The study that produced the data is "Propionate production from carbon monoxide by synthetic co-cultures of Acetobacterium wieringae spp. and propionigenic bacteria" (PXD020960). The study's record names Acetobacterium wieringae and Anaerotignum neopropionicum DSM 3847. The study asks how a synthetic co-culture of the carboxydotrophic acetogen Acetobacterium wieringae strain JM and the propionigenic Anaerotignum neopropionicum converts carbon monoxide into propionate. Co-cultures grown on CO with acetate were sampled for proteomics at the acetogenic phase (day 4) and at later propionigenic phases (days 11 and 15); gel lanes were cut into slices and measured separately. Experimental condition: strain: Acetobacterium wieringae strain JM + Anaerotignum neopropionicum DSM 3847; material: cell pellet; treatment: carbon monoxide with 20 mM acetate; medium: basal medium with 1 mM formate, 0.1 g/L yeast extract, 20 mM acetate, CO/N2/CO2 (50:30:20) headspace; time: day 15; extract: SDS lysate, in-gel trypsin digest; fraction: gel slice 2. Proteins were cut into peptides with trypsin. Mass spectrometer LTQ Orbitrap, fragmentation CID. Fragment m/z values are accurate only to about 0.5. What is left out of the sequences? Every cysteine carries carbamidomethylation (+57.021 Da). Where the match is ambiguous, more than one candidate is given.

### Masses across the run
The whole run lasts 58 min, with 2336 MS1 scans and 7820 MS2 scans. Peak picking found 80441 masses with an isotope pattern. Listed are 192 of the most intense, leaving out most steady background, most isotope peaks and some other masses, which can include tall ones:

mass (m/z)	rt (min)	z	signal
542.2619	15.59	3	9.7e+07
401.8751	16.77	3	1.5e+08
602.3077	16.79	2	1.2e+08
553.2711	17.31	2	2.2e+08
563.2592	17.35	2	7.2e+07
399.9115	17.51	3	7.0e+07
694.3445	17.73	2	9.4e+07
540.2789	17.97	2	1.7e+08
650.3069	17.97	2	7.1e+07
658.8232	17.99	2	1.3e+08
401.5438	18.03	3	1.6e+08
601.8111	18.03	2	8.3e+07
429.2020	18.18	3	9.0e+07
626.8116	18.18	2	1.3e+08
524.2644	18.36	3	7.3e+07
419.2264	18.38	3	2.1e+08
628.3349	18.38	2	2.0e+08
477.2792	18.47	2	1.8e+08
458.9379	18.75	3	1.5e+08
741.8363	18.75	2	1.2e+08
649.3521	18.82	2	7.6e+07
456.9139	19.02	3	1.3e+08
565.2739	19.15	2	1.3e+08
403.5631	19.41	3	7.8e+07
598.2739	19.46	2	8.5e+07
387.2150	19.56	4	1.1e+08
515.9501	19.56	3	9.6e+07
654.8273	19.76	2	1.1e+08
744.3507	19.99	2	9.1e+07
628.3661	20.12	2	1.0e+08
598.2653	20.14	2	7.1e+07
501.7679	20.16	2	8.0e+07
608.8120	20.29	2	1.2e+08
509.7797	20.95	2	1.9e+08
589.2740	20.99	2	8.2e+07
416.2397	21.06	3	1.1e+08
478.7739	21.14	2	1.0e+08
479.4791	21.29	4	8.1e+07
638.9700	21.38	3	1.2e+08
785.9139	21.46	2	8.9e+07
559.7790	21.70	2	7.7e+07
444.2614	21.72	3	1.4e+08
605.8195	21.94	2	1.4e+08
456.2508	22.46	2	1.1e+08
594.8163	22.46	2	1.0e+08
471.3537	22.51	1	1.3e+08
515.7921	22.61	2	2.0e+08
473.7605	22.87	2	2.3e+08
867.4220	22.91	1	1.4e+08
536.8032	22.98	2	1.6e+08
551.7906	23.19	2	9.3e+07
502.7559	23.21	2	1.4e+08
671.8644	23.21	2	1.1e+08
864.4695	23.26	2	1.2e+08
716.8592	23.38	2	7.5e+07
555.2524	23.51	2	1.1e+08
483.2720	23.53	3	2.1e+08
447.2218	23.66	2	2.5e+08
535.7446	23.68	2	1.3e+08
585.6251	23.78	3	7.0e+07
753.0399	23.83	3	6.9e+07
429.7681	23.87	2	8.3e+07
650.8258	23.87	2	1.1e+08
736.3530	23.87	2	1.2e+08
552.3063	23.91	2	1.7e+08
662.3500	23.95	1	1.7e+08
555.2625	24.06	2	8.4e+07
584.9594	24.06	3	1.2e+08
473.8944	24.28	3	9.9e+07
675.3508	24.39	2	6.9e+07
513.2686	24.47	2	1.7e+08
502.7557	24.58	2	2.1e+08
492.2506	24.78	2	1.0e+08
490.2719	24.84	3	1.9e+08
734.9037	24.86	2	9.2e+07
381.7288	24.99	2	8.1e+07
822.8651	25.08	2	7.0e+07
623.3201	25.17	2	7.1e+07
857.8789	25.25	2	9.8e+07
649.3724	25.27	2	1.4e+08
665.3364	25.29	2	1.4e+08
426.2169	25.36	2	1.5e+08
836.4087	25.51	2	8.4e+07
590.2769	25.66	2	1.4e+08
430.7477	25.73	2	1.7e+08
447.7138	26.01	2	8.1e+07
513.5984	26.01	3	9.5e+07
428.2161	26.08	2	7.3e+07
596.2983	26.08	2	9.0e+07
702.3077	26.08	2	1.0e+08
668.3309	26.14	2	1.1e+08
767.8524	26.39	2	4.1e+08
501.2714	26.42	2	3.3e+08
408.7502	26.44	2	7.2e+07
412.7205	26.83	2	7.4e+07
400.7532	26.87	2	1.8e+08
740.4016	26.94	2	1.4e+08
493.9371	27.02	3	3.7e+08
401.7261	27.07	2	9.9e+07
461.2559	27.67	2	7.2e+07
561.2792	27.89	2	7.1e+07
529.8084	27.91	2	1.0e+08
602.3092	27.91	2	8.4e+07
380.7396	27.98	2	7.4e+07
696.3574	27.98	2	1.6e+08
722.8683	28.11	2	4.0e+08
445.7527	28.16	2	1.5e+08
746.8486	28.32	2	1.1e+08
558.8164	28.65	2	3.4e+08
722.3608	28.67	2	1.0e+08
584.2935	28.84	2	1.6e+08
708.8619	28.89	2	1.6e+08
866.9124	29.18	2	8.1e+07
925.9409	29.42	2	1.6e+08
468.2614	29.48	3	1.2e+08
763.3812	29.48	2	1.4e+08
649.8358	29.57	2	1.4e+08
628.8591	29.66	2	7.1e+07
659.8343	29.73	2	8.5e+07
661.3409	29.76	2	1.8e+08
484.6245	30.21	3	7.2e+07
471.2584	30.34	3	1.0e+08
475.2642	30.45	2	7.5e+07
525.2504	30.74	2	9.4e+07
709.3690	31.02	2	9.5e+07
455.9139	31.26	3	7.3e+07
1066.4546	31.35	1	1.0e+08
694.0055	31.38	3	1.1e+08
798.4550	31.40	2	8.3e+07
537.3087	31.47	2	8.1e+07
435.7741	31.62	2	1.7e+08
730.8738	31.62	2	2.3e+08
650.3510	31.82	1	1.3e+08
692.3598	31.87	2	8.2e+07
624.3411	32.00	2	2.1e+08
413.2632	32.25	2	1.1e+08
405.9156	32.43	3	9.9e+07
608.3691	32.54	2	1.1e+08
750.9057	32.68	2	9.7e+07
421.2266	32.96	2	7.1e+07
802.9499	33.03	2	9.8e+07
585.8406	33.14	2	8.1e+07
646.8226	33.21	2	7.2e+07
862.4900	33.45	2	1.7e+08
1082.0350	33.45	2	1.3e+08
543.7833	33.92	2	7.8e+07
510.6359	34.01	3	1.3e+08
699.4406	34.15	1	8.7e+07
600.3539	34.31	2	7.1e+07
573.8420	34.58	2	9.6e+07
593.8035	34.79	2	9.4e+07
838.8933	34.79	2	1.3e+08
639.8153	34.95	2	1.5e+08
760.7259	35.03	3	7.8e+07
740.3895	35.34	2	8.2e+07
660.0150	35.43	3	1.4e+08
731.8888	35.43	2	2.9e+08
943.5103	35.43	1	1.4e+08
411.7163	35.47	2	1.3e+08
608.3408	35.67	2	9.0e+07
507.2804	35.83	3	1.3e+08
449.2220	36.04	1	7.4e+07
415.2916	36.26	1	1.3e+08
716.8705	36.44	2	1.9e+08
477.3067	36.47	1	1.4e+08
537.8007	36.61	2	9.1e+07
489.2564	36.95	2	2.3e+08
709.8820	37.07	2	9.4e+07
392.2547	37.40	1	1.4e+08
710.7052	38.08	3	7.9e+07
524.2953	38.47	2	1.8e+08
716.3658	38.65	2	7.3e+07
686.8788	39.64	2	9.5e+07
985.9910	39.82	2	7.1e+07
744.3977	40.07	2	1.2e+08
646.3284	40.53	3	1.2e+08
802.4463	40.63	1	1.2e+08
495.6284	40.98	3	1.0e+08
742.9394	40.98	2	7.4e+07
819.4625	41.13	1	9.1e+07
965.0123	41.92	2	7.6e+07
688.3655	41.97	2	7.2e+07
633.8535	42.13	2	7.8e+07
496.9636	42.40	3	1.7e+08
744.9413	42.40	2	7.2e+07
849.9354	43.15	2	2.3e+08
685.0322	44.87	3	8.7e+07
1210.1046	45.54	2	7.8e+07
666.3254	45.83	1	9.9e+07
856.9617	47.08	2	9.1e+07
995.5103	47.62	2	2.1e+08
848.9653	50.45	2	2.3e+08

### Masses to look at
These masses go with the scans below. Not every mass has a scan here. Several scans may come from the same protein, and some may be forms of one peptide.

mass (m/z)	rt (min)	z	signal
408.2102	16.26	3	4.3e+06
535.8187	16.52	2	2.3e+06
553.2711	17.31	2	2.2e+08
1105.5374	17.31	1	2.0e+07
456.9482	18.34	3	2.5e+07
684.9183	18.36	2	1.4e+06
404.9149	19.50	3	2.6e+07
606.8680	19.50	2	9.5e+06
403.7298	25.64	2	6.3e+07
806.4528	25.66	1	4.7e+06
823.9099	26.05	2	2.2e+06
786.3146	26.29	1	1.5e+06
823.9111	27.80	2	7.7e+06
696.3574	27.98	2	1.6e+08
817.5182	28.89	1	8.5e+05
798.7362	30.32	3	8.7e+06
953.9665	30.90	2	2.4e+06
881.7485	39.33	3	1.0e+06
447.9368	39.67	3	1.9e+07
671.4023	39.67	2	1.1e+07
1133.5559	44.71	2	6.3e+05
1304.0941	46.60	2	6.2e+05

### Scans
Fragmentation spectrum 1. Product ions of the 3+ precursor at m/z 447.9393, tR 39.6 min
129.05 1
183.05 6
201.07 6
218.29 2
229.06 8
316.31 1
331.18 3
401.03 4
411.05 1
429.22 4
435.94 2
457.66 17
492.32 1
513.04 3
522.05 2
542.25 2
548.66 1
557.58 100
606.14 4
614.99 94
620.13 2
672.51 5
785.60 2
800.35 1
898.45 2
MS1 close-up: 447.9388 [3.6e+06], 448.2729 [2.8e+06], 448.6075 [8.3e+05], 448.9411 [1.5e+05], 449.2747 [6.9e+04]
Proposed peptides:
1. LDAELKDLLLAK - very strong, 99%
Peak identities: 229.06 [b2]; 331.18 [y3]; 401.03 [y7²⁺]; 429.22 [b4]; 457.66 [y8²⁺]; 513.04 [y9-H2O²⁺]; 557.58 [y10²⁺ or y5]; 614.99 [y11²⁺]; 672.51 [y6]; 898.45 [b8]

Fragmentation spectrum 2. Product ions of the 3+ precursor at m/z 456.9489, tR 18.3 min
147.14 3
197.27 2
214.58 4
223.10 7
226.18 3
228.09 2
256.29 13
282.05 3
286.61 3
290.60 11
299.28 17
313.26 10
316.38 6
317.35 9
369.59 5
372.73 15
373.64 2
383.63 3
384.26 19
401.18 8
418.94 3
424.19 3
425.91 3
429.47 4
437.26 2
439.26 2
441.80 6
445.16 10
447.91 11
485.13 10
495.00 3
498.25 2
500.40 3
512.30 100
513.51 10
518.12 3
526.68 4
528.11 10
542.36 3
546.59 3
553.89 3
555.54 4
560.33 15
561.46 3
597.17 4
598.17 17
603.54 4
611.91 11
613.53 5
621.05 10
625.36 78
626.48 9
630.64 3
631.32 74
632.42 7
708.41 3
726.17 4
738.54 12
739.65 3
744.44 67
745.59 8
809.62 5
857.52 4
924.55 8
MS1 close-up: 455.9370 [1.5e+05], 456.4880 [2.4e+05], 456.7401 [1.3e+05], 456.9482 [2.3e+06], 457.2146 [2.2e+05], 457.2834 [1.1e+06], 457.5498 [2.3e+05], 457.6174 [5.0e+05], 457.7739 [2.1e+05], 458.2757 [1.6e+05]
Proposed peptides:
1. RVQQILADKGIK - very strong, 99%
Peak identities: 147.14 [y1]; 228.09 [a2]; 256.29 [b2]; 299.28 [y3-H2O]; 313.26 [b5²⁺]; 316.38 [y6²⁺]; 317.35 [y3]; 372.73 [y7²⁺]; 384.26 [b3]; 429.47 [y8²⁺]; 512.30 [b4]; 542.36 [y5-H2O]; 560.33 [y5]; 561.46 [y5 iso1]; 611.91 [b11²⁺]; 625.36 [b5]; 626.48 [b5 iso1]; 631.32 [y6]; 632.42 [y6 iso1]; 738.54 [b6]; 739.65 [b6 iso1]; 744.44 [y7]; 745.59 [y7 iso1]; 809.62 [b7]; 857.52 [y8]; 924.55 [b8]

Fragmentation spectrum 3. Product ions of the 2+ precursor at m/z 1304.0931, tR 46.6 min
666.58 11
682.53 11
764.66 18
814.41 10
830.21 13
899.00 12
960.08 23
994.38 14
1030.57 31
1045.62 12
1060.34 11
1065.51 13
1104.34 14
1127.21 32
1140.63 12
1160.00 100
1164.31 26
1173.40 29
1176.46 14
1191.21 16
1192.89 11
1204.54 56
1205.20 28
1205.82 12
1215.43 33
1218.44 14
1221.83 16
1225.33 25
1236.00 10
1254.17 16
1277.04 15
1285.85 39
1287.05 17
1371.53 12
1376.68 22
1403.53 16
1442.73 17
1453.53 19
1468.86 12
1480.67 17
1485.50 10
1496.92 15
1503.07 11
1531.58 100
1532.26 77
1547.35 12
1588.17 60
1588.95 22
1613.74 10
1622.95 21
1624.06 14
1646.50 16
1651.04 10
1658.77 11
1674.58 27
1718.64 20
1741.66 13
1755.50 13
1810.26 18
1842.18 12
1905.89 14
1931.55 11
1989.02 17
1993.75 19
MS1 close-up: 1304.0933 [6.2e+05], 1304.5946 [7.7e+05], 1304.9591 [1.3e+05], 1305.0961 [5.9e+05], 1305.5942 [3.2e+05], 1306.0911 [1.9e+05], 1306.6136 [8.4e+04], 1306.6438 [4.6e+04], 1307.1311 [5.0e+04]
Proposed peptides:
1. DMAPAAGDEVAVMINGAGATPPM[+15.9949]ELY - very weak, 30%
Peak identities: 830.21 [a9]; 994.38 [y9]; 1065.51 [y10]; 1127.21 [b12]; 1371.53 [b14]; 1480.67 [y14]; 1485.50 [b15]; 1613.74 [b17]; 1651.04 [y16]; 1741.66 [b19]; 1993.75 [y19]

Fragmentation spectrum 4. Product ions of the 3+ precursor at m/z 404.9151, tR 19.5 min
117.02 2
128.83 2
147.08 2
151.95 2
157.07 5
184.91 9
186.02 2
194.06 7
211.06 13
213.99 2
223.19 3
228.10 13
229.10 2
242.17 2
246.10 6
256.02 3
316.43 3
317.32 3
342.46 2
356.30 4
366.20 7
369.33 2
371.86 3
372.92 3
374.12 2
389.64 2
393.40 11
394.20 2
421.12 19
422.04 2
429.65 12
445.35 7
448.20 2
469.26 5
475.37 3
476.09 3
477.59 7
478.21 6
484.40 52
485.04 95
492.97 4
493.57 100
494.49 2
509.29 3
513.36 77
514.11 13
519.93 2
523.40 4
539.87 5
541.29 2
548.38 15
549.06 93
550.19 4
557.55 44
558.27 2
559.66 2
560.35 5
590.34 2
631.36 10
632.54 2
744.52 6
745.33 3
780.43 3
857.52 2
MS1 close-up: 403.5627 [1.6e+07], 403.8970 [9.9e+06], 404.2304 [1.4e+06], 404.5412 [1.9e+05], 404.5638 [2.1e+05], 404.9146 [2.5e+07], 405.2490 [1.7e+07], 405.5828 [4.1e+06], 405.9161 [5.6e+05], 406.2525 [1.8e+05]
Against scan 2, the neutral mass is about 156.10 Da lighter. Shared peaks include that scan's y1, y5, y6, y6²⁺, y7, y7²⁺, y8 and y8²⁺. Shifted by that mass: that scan's b3 to 228.10 (b2 here), b4 to 356.30 (b3 here), b5 to 469.26 (b4 here).
Proposed peptides:
1. VQQILADKGIK - very strong, 99%
Peak identities: 147.08 [y1]; 211.06 [b2-NH3]; 223.19 [y4²⁺]; 228.10 [b2]; 242.17 [y2-H2O]; 316.43 [y6²⁺]; 356.30 [b3]; 372.92 [y7²⁺]; 429.65 [y8²⁺]; 445.35 [y4]; 469.26 [b4]; 484.40 [y9-H2O²⁺]; 493.57 [y9²⁺]; 548.38 [y10-H2O²⁺]; 557.55 [y10²⁺]; 560.35 [y5]; 631.36 [y6]; 632.54 [y6 iso1]; 744.52 [y7]; 745.33 [y7 iso1]; 857.52 [y8]

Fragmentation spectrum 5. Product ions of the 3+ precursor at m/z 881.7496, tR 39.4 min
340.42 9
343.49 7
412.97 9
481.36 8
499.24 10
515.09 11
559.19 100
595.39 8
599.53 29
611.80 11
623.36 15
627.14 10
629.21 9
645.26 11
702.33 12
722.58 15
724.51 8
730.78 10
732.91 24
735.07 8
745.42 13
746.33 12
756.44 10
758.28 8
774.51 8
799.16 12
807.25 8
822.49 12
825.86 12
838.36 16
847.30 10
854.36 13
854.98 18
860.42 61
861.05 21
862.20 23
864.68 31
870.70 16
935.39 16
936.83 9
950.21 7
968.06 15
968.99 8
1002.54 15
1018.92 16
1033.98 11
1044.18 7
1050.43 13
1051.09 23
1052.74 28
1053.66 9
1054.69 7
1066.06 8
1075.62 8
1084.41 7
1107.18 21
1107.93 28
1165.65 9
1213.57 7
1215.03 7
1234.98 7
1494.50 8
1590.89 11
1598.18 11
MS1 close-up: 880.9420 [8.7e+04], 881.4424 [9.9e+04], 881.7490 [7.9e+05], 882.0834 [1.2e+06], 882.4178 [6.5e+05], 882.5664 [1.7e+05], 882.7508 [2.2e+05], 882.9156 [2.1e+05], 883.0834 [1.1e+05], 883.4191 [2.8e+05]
Proposed peptides:
1. PGFELTEEEM[+15.9949]ELGIGIHGEPGTER - very strong, 99%
Peak identities: 559.19 [y5]; 611.80 [y12²⁺]; 645.26 [b6]; 702.33 [b12-H2O²⁺]; 732.91 [y14²⁺]; 745.42 [y7]; 756.44 [b7-H2O]; 774.51 [b7]; 862.20 [y16-H2O²⁺]; 935.39 [y17²⁺]; 950.21 [b17²⁺]; 1050.43 [y19²⁺]; 1052.74 [y10]; 1053.66 [y10 iso1]; 1107.18 [y20²⁺]; 1165.65 [y11]; 1234.98 [b23²⁺]

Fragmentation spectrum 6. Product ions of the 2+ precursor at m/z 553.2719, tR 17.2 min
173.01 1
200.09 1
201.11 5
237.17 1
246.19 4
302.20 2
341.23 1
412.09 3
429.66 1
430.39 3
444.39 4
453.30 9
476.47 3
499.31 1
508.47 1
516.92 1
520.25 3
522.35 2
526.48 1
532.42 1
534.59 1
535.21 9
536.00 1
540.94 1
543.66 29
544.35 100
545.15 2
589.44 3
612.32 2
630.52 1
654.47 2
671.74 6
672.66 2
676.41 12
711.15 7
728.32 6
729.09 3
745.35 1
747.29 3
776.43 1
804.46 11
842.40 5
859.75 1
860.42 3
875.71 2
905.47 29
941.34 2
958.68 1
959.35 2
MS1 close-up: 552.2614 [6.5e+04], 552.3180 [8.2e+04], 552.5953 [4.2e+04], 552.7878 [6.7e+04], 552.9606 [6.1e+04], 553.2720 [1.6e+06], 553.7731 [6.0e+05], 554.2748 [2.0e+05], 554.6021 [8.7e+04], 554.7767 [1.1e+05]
Proposed peptides:
1. AETGASLDDVK - very strong, 99%
Peak identities: 201.11 [b2]; 246.19 [y2]; 412.09 [b5-H2O]; 430.39 [b5]; 444.39 [y9-H2O²⁺]; 453.30 [y9²⁺]; 476.47 [y4]; 544.35 [precursor-H2O²⁺]; 589.44 [y5]; 676.41 [y6]; 728.32 [b8-NH3]; 747.29 [y7]; 804.46 [y8]; 842.40 [b9-H2O]; 860.42 [b9]; 905.47 [y9]; 941.34 [b10-H2O]; 959.35 [b10]

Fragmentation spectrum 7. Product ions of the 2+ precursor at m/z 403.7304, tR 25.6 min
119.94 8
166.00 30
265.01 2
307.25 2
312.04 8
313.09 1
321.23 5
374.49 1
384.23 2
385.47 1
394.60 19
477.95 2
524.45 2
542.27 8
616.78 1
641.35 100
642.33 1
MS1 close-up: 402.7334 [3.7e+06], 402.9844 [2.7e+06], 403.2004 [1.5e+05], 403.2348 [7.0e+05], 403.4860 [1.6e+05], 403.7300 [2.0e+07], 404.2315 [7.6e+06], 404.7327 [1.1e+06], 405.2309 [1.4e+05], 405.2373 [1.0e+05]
Proposed peptides:
1. RGVAGTVF - very strong, 98%
Peak identities: 119.94 [immonium F]; 166.00 [y1]; 312.04 [b7-H2O²⁺]; 321.23 [b7²⁺]; 384.23 [b4]; 394.60 [precursor-H2O²⁺]; 542.27 [b6]; 641.35 [b7]; 642.33 [b7 iso1]

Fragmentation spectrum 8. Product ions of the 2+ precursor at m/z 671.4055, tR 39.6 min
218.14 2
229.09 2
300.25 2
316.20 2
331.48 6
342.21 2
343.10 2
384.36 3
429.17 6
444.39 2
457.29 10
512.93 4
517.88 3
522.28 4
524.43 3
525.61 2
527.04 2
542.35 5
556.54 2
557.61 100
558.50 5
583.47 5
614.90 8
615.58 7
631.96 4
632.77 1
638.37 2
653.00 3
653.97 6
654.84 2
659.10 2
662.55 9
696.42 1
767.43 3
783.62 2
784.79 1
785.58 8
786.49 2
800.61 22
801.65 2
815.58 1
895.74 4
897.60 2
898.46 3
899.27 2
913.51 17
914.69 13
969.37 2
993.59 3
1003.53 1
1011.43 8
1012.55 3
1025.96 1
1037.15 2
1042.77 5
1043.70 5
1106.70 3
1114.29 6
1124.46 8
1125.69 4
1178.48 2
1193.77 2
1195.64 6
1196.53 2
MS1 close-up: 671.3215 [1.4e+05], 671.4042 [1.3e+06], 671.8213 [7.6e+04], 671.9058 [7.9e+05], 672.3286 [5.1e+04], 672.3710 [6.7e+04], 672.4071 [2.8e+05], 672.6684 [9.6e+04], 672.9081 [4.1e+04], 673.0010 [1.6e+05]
The same neutral mass as scan 1, at another charge and at about the same time. Shared peaks include that scan's b2, b4, b8, y3, y8²⁺ and y11²⁺.
Proposed peptides:
1. LDAELKDLLLAK - very strong, 99%
Peak identities: 218.14 [y2]; 229.09 [b2]; 300.25 [b3]; 331.48 [y3]; 429.17 [b4]; 444.39 [y4]; 457.29 [y8²⁺]; 524.43 [b5-H2O]; 542.35 [b5]; 557.61 [y5 or y10²⁺]; 614.90 [y11²⁺]; 662.55 [precursor-H2O²⁺]; 767.43 [b7-H2O]; 783.62 [y7-NH3]; 784.79 [y7-NH3 iso1]; 785.58 [b7]; 786.49 [b7 iso1]; 800.61 [y7]; 801.65 [y7 iso1]; 895.74 [y8-H2O]; 898.46 [b8]; 899.27 [b8 iso1]; 913.51 [y8]; 993.59 [b9-H2O]; 1042.77 [y9]; 1106.70 [b10-H2O]; 1124.46 [b10]; 1195.64 [b11]; 1196.53 [b11 iso1]

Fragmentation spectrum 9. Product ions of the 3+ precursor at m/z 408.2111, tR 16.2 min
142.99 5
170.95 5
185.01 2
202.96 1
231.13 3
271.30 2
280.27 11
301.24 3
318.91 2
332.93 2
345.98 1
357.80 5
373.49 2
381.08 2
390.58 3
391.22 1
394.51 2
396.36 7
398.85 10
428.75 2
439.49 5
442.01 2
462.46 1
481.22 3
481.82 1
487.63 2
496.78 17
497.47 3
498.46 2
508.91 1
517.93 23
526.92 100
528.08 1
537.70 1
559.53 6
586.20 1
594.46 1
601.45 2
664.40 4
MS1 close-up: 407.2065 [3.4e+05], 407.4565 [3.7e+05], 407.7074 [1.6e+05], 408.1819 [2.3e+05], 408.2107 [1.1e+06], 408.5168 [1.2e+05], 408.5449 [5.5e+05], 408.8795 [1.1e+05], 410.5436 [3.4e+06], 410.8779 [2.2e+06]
Proposed peptides:
1. GIGIHGEPGTER - very strong, 99%
Peak identities: 280.27 [y5²⁺]; 517.93 [y10-H2O²⁺]; 526.92 [y10²⁺]; 664.40 [b7]

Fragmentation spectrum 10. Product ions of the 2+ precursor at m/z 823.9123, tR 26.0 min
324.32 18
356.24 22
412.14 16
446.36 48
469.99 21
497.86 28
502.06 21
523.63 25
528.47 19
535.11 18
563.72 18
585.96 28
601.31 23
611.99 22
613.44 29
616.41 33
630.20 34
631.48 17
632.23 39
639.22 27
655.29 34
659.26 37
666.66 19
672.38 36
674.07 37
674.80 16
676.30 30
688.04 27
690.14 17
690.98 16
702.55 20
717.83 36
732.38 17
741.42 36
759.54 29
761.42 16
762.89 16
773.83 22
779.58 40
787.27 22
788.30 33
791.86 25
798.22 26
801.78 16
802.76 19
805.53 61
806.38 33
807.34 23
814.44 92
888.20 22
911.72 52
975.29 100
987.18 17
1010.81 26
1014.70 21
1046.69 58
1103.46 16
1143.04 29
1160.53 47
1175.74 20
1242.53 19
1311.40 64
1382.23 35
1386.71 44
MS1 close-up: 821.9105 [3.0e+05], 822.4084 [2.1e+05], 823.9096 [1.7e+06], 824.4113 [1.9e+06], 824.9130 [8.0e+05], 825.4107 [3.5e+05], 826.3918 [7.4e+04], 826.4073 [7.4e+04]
Proposed peptides:
1. ILKDMAPAAGDEVAVM[+15.9949] - very strong, 99%
Peak identities: 469.99 [b4]; 601.31 [b5]; 655.29 [b6-NH3]; 672.38 [b6]; 741.42 [b15²⁺ or a7]; 814.44 [precursor-H2O²⁺]; 975.29 [y10]; 1046.69 [y11]; 1311.40 [b13]

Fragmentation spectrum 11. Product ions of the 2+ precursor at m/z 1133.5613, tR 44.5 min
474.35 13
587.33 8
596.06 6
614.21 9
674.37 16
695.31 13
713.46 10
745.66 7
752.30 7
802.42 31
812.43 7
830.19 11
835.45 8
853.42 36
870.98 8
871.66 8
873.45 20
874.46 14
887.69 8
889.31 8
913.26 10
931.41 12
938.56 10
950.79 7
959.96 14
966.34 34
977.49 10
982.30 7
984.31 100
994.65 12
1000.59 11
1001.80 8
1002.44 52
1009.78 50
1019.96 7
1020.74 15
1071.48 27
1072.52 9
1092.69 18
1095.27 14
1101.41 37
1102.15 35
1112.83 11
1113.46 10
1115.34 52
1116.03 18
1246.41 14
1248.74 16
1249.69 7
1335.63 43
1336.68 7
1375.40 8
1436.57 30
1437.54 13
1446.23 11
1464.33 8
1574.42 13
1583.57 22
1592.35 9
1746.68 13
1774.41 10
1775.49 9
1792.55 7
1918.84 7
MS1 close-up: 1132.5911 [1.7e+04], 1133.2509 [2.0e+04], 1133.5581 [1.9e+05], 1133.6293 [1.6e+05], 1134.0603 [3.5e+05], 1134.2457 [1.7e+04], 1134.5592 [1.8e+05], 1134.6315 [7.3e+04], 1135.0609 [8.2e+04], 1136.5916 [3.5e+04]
Proposed peptides:
1. TFVGDYM[+15.9949]TSIDM[+15.9949]AGASITLLK - very strong, 99%
Peak identities: 474.35 [y4]; 587.33 [y5]; 674.37 [y6]; 745.66 [y7]; 802.42 [y8]; 812.43 [b7-H2O]; 830.19 [b7]; 873.45 [y9]; 874.46 [y9 iso1]; 913.26 [b8-H2O]; 931.41 [b8]; 950.79 [y18-H2O²⁺]; 959.96 [y18²⁺]; 1000.59 [y19-H2O²⁺ or b9-H2O]; 1009.78 [y19²⁺]; 1020.74 [y10]; 1113.46 [b10-H2O]; 1246.41 [b11]; 1248.74 [y12]; 1249.69 [y12 iso1]; 1335.63 [y13]; 1336.68 [y13 iso1]; 1375.40 [b12-H2O]; 1436.57 [y14]; 1437.54 [y14 iso1]; 1464.33 [b13]; 1583.57 [y15]; 1592.35 [b15]; 1746.68 [y16]; 1792.55 [b17]; 1918.84 [y18]

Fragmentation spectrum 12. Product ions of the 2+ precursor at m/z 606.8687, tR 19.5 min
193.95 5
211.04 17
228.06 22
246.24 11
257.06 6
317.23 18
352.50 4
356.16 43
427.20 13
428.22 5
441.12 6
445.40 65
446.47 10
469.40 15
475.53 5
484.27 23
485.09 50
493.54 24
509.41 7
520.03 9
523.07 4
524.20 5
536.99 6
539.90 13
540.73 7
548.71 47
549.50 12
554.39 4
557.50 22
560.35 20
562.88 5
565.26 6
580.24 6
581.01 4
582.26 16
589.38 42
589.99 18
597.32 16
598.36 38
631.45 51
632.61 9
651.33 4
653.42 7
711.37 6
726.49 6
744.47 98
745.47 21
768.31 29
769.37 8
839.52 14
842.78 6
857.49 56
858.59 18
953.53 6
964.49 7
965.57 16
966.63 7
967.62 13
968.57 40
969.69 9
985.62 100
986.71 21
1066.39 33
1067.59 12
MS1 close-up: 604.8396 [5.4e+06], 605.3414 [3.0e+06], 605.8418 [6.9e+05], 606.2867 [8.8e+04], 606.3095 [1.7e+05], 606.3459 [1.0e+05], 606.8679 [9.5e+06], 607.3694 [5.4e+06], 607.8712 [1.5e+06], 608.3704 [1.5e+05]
Same neutral mass as scan 4, at another charge and at about the same time. Shared peaks include that scan's b4, y4, y5, y6, y7, y8, y9²⁺ and y10²⁺.
Proposed peptides:
1. VQQILADKGIK - very strong, 99%
Peak identities: 211.04 [b2-NH3]; 228.06 [b2]; 317.23 [y3]; 356.16 [b3]; 427.20 [y4-H2O]; 445.40 [y4]; 446.47 [y4 iso1]; 469.40 [b4]; 484.27 [y9-H2O²⁺]; 493.54 [y9²⁺]; 554.39 [a5]; 557.50 [y10²⁺]; 560.35 [y5]; 565.26 [b5-NH3]; 582.26 [b5]; 631.45 [y6]; 632.61 [y6 iso1]; 653.42 [b6]; 726.49 [y7-H2O]; 744.47 [y7]; 745.47 [y7 iso1]; 768.31 [b7]; 769.37 [b7 iso1]; 839.52 [y8-H2O]; 857.49 [y8]; 858.59 [y8 iso1]; 953.53 [b9]; 967.62 [y9-H2O]; 968.57 [y9-NH3]; 969.69 [y9-NH3 iso1]; 985.62 [y9]; 986.71 [y9 iso1]

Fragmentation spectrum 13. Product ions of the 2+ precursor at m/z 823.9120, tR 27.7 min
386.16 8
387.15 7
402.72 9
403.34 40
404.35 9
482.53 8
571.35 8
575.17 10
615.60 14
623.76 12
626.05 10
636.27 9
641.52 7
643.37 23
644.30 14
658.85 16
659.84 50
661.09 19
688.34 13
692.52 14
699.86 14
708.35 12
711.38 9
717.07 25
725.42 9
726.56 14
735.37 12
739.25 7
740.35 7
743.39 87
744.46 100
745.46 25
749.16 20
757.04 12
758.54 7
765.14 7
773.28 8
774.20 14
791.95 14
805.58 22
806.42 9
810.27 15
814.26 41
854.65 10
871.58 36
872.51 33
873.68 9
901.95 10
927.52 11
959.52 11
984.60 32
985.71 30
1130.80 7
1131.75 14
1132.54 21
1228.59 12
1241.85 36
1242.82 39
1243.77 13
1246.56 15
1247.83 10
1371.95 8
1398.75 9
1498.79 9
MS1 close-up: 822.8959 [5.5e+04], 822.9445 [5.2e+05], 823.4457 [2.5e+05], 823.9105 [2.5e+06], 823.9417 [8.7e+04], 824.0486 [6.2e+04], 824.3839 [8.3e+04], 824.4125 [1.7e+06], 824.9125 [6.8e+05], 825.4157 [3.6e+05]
Proposed peptides:
1. ILKDM[+15.9949]APAAGDEVAVM - moderate, 65%
Peak identities: 688.34 [b6]; 740.35 [b15-H2O²⁺]; 758.54 [y15-H2O²⁺]; 773.28 [y8-H2O]; 927.52 [b9]; 959.52 [y10]; 984.60 [b10]; 1228.59 [b12]; 1398.75 [b14]

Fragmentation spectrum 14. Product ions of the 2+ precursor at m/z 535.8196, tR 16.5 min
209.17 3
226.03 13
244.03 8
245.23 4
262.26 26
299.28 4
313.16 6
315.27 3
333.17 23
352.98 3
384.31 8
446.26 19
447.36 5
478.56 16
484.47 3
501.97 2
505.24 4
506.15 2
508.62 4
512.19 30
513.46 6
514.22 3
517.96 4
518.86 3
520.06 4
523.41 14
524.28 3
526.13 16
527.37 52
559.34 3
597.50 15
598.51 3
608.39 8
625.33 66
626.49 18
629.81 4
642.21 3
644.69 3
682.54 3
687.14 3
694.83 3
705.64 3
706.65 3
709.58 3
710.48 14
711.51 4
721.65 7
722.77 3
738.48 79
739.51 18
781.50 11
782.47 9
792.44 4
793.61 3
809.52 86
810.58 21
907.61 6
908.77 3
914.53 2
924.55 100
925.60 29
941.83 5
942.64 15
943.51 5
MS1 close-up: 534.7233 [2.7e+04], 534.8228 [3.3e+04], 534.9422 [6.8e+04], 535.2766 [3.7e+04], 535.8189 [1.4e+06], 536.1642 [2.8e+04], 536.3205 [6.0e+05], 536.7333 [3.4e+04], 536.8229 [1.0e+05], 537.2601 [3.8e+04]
Compared with scan 2, this peptide measures about 298.20 Da lighter. Shared peaks include scan 2's b3, b4, b5, b6, b7 and b8. Moved by the same mass: scan 2's y5 to 262.26 (y2 here), y6 to 333.17 (y3 here), y7 to 446.26 (y4 here), y8 to 559.34 (y5 here).
Proposed peptides:
1. RVQQILADK - very strong, 99%
Peak identities: 262.26 [y2]; 315.27 [y3-H2O]; 333.17 [y3]; 384.31 [b3]; 446.26 [y4]; 447.36 [y4 iso1]; 512.19 [b4]; 559.34 [y5]; 608.39 [b5-NH3]; 625.33 [b5]; 626.49 [b5 iso1]; 710.48 [a6]; 738.48 [b6]; 739.51 [b6 iso1]; 781.50 [a7]; 792.44 [b7-NH3]; 809.52 [b7]; 810.58 [b7 iso1]; 907.61 [b8-NH3]; 908.77 [b8-NH3 iso1]; 914.53 [y8]; 924.55 [b8]; 925.60 [b8 iso1]

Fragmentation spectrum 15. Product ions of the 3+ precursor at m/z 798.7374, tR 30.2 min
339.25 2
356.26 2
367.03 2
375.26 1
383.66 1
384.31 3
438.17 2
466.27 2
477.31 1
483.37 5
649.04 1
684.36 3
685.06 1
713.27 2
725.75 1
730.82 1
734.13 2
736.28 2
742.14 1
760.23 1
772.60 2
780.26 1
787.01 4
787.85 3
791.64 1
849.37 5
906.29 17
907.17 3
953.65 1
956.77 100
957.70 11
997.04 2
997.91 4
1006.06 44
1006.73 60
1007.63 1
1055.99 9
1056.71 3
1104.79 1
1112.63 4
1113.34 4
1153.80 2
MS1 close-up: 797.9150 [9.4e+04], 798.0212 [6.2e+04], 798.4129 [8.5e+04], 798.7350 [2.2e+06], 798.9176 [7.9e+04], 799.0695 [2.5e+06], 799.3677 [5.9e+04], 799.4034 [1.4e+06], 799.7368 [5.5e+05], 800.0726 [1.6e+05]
Proposed peptides:
1. VANVVTNDDVAVEDSLYTTGRR - very strong, 99%
Peak identities: 356.26 [a4]; 384.31 [b4]; 483.37 [b5]; 684.36 [y12²⁺]; 906.29 [y16²⁺]; 956.77 [y17²⁺]; 997.04 [y18-H2O²⁺]; 1006.06 [y18²⁺]; 1055.99 [y19²⁺]; 1112.63 [y20²⁺]

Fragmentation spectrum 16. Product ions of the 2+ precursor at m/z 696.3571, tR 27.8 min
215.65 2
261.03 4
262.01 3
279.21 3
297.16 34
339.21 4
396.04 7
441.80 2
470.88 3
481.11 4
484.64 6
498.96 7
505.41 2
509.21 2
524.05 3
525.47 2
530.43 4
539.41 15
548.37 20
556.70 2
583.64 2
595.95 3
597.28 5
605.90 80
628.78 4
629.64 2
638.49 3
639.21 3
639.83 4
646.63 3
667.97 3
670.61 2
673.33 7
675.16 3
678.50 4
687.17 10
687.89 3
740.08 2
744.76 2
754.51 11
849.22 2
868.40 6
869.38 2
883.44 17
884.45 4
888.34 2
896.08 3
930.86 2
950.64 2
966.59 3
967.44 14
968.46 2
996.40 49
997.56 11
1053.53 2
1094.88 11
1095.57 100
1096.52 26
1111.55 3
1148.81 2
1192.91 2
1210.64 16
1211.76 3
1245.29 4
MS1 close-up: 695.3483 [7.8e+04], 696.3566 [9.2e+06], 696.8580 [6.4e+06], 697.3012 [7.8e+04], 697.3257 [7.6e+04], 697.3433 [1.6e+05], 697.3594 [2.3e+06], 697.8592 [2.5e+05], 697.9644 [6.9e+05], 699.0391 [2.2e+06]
Proposed peptides:
1. KPIQTADEIVDY - very strong, 99%
Peak identities: 279.21 [y2-H2O]; 297.16 [y2]; 339.21 [b3]; 396.04 [y3]; 509.21 [y4]; 539.41 [b10-H2O²⁺]; 548.37 [b10²⁺]; 605.90 [b11²⁺]; 638.49 [y5]; 639.21 [b6]; 687.17 [precursor-H2O²⁺]; 754.51 [b7]; 883.44 [b8]; 884.45 [b8 iso1]; 996.40 [b9]; 997.56 [b9 iso1]; 1053.53 [y9]; 1095.57 [b10]; 1096.52 [b10 iso1]; 1210.64 [b11]; 1211.76 [b11 iso1]

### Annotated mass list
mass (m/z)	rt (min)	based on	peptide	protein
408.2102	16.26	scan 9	GIGIHGEPGTER	phosphoenolpyruvate--glycerone phosphotransferase (A0A1F2PKU9)
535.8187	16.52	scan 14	RVQQILADK	phosphoenolpyruvate--glycerone phosphotransferase (A0A1F2PKU9)
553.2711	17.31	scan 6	AETGASLDDVK	phosphoenolpyruvate--glycerone phosphotransferase (A0A1F2PKU9)
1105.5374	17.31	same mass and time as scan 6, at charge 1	AETGASLDDVK	phosphoenolpyruvate--glycerone phosphotransferase (A0A1F2PKU9)
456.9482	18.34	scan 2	RVQQILADKGIK	phosphoenolpyruvate--glycerone phosphotransferase (A0A1F2PKU9)
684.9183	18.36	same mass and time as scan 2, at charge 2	RVQQILADKGIK	phosphoenolpyruvate--glycerone phosphotransferase (A0A1F2PKU9)
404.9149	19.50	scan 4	VQQILADKGIK	phosphoenolpyruvate--glycerone phosphotransferase (A0A1F2PKU9)
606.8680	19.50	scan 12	VQQILADKGIK	phosphoenolpyruvate--glycerone phosphotransferase (A0A1F2PKU9)
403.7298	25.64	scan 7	RGVAGTVF	phosphoenolpyruvate--glycerone phosphotransferase (A0A1F2PKU9)
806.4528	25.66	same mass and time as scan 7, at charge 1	RGVAGTVF	phosphoenolpyruvate--glycerone phosphotransferase (A0A1F2PKU9)
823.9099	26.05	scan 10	ILKDMAPAAGDEVAVM[+15.9949]	phosphoenolpyruvate--glycerone phosphotransferase (A0A1F2PKU9)
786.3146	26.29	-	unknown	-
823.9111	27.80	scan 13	ILKDM[+15.9949]APAAGDEVAVM (uncertain)	phosphoenolpyruvate--glycerone phosphotransferase (A0A1F2PKU9), if the peptide is right
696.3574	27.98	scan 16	KPIQTADEIVDY	phosphoenolpyruvate--glycerone phosphotransferase (A0A1F2PKU9)
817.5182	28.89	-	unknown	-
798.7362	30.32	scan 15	VANVVTNDDVAVEDSLYTTGRR	phosphoenolpyruvate--glycerone phosphotransferase (A0A1F2PKU9)
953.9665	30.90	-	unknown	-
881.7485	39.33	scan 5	PGFELTEEEM[+15.9949]ELGIGIHGEPGTER	phosphoenolpyruvate--glycerone phosphotransferase (A0A1F2PKU9)
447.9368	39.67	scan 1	LDAELKDLLLAK	phosphoenolpyruvate--glycerone phosphotransferase (A0A1F2PKU9)
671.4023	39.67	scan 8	LDAELKDLLLAK	phosphoenolpyruvate--glycerone phosphotransferase (A0A1F2PKU9)
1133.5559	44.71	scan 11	TFVGDYM[+15.9949]TSIDM[+15.9949]AGASITLLK	phosphoenolpyruvate--glycerone phosphotransferase (A0A1F2PKU9)
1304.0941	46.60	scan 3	DMAPAAGDEVAVMINGAGATPPM[+15.9949]ELY (only a guess)	phosphoenolpyruvate--glycerone phosphotransferase (A0A1F2PKU9), if the peptide is right

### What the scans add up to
- Scans 1, 2, 4, 5, 6, 7, 8, 9, 10, 11, 12, 14, 15 and 16: 12 peptides of phosphoenolpyruvate--glycerone phosphotransferase (dhaK_1, A0A1F2PKU9, Acetobacterium wieringae). These scans cover residues 127-155, 164-174, 202-237, 242-257, 275-286 and 290-322 of its 331 residues. Scans 3 and 13 may belong here too.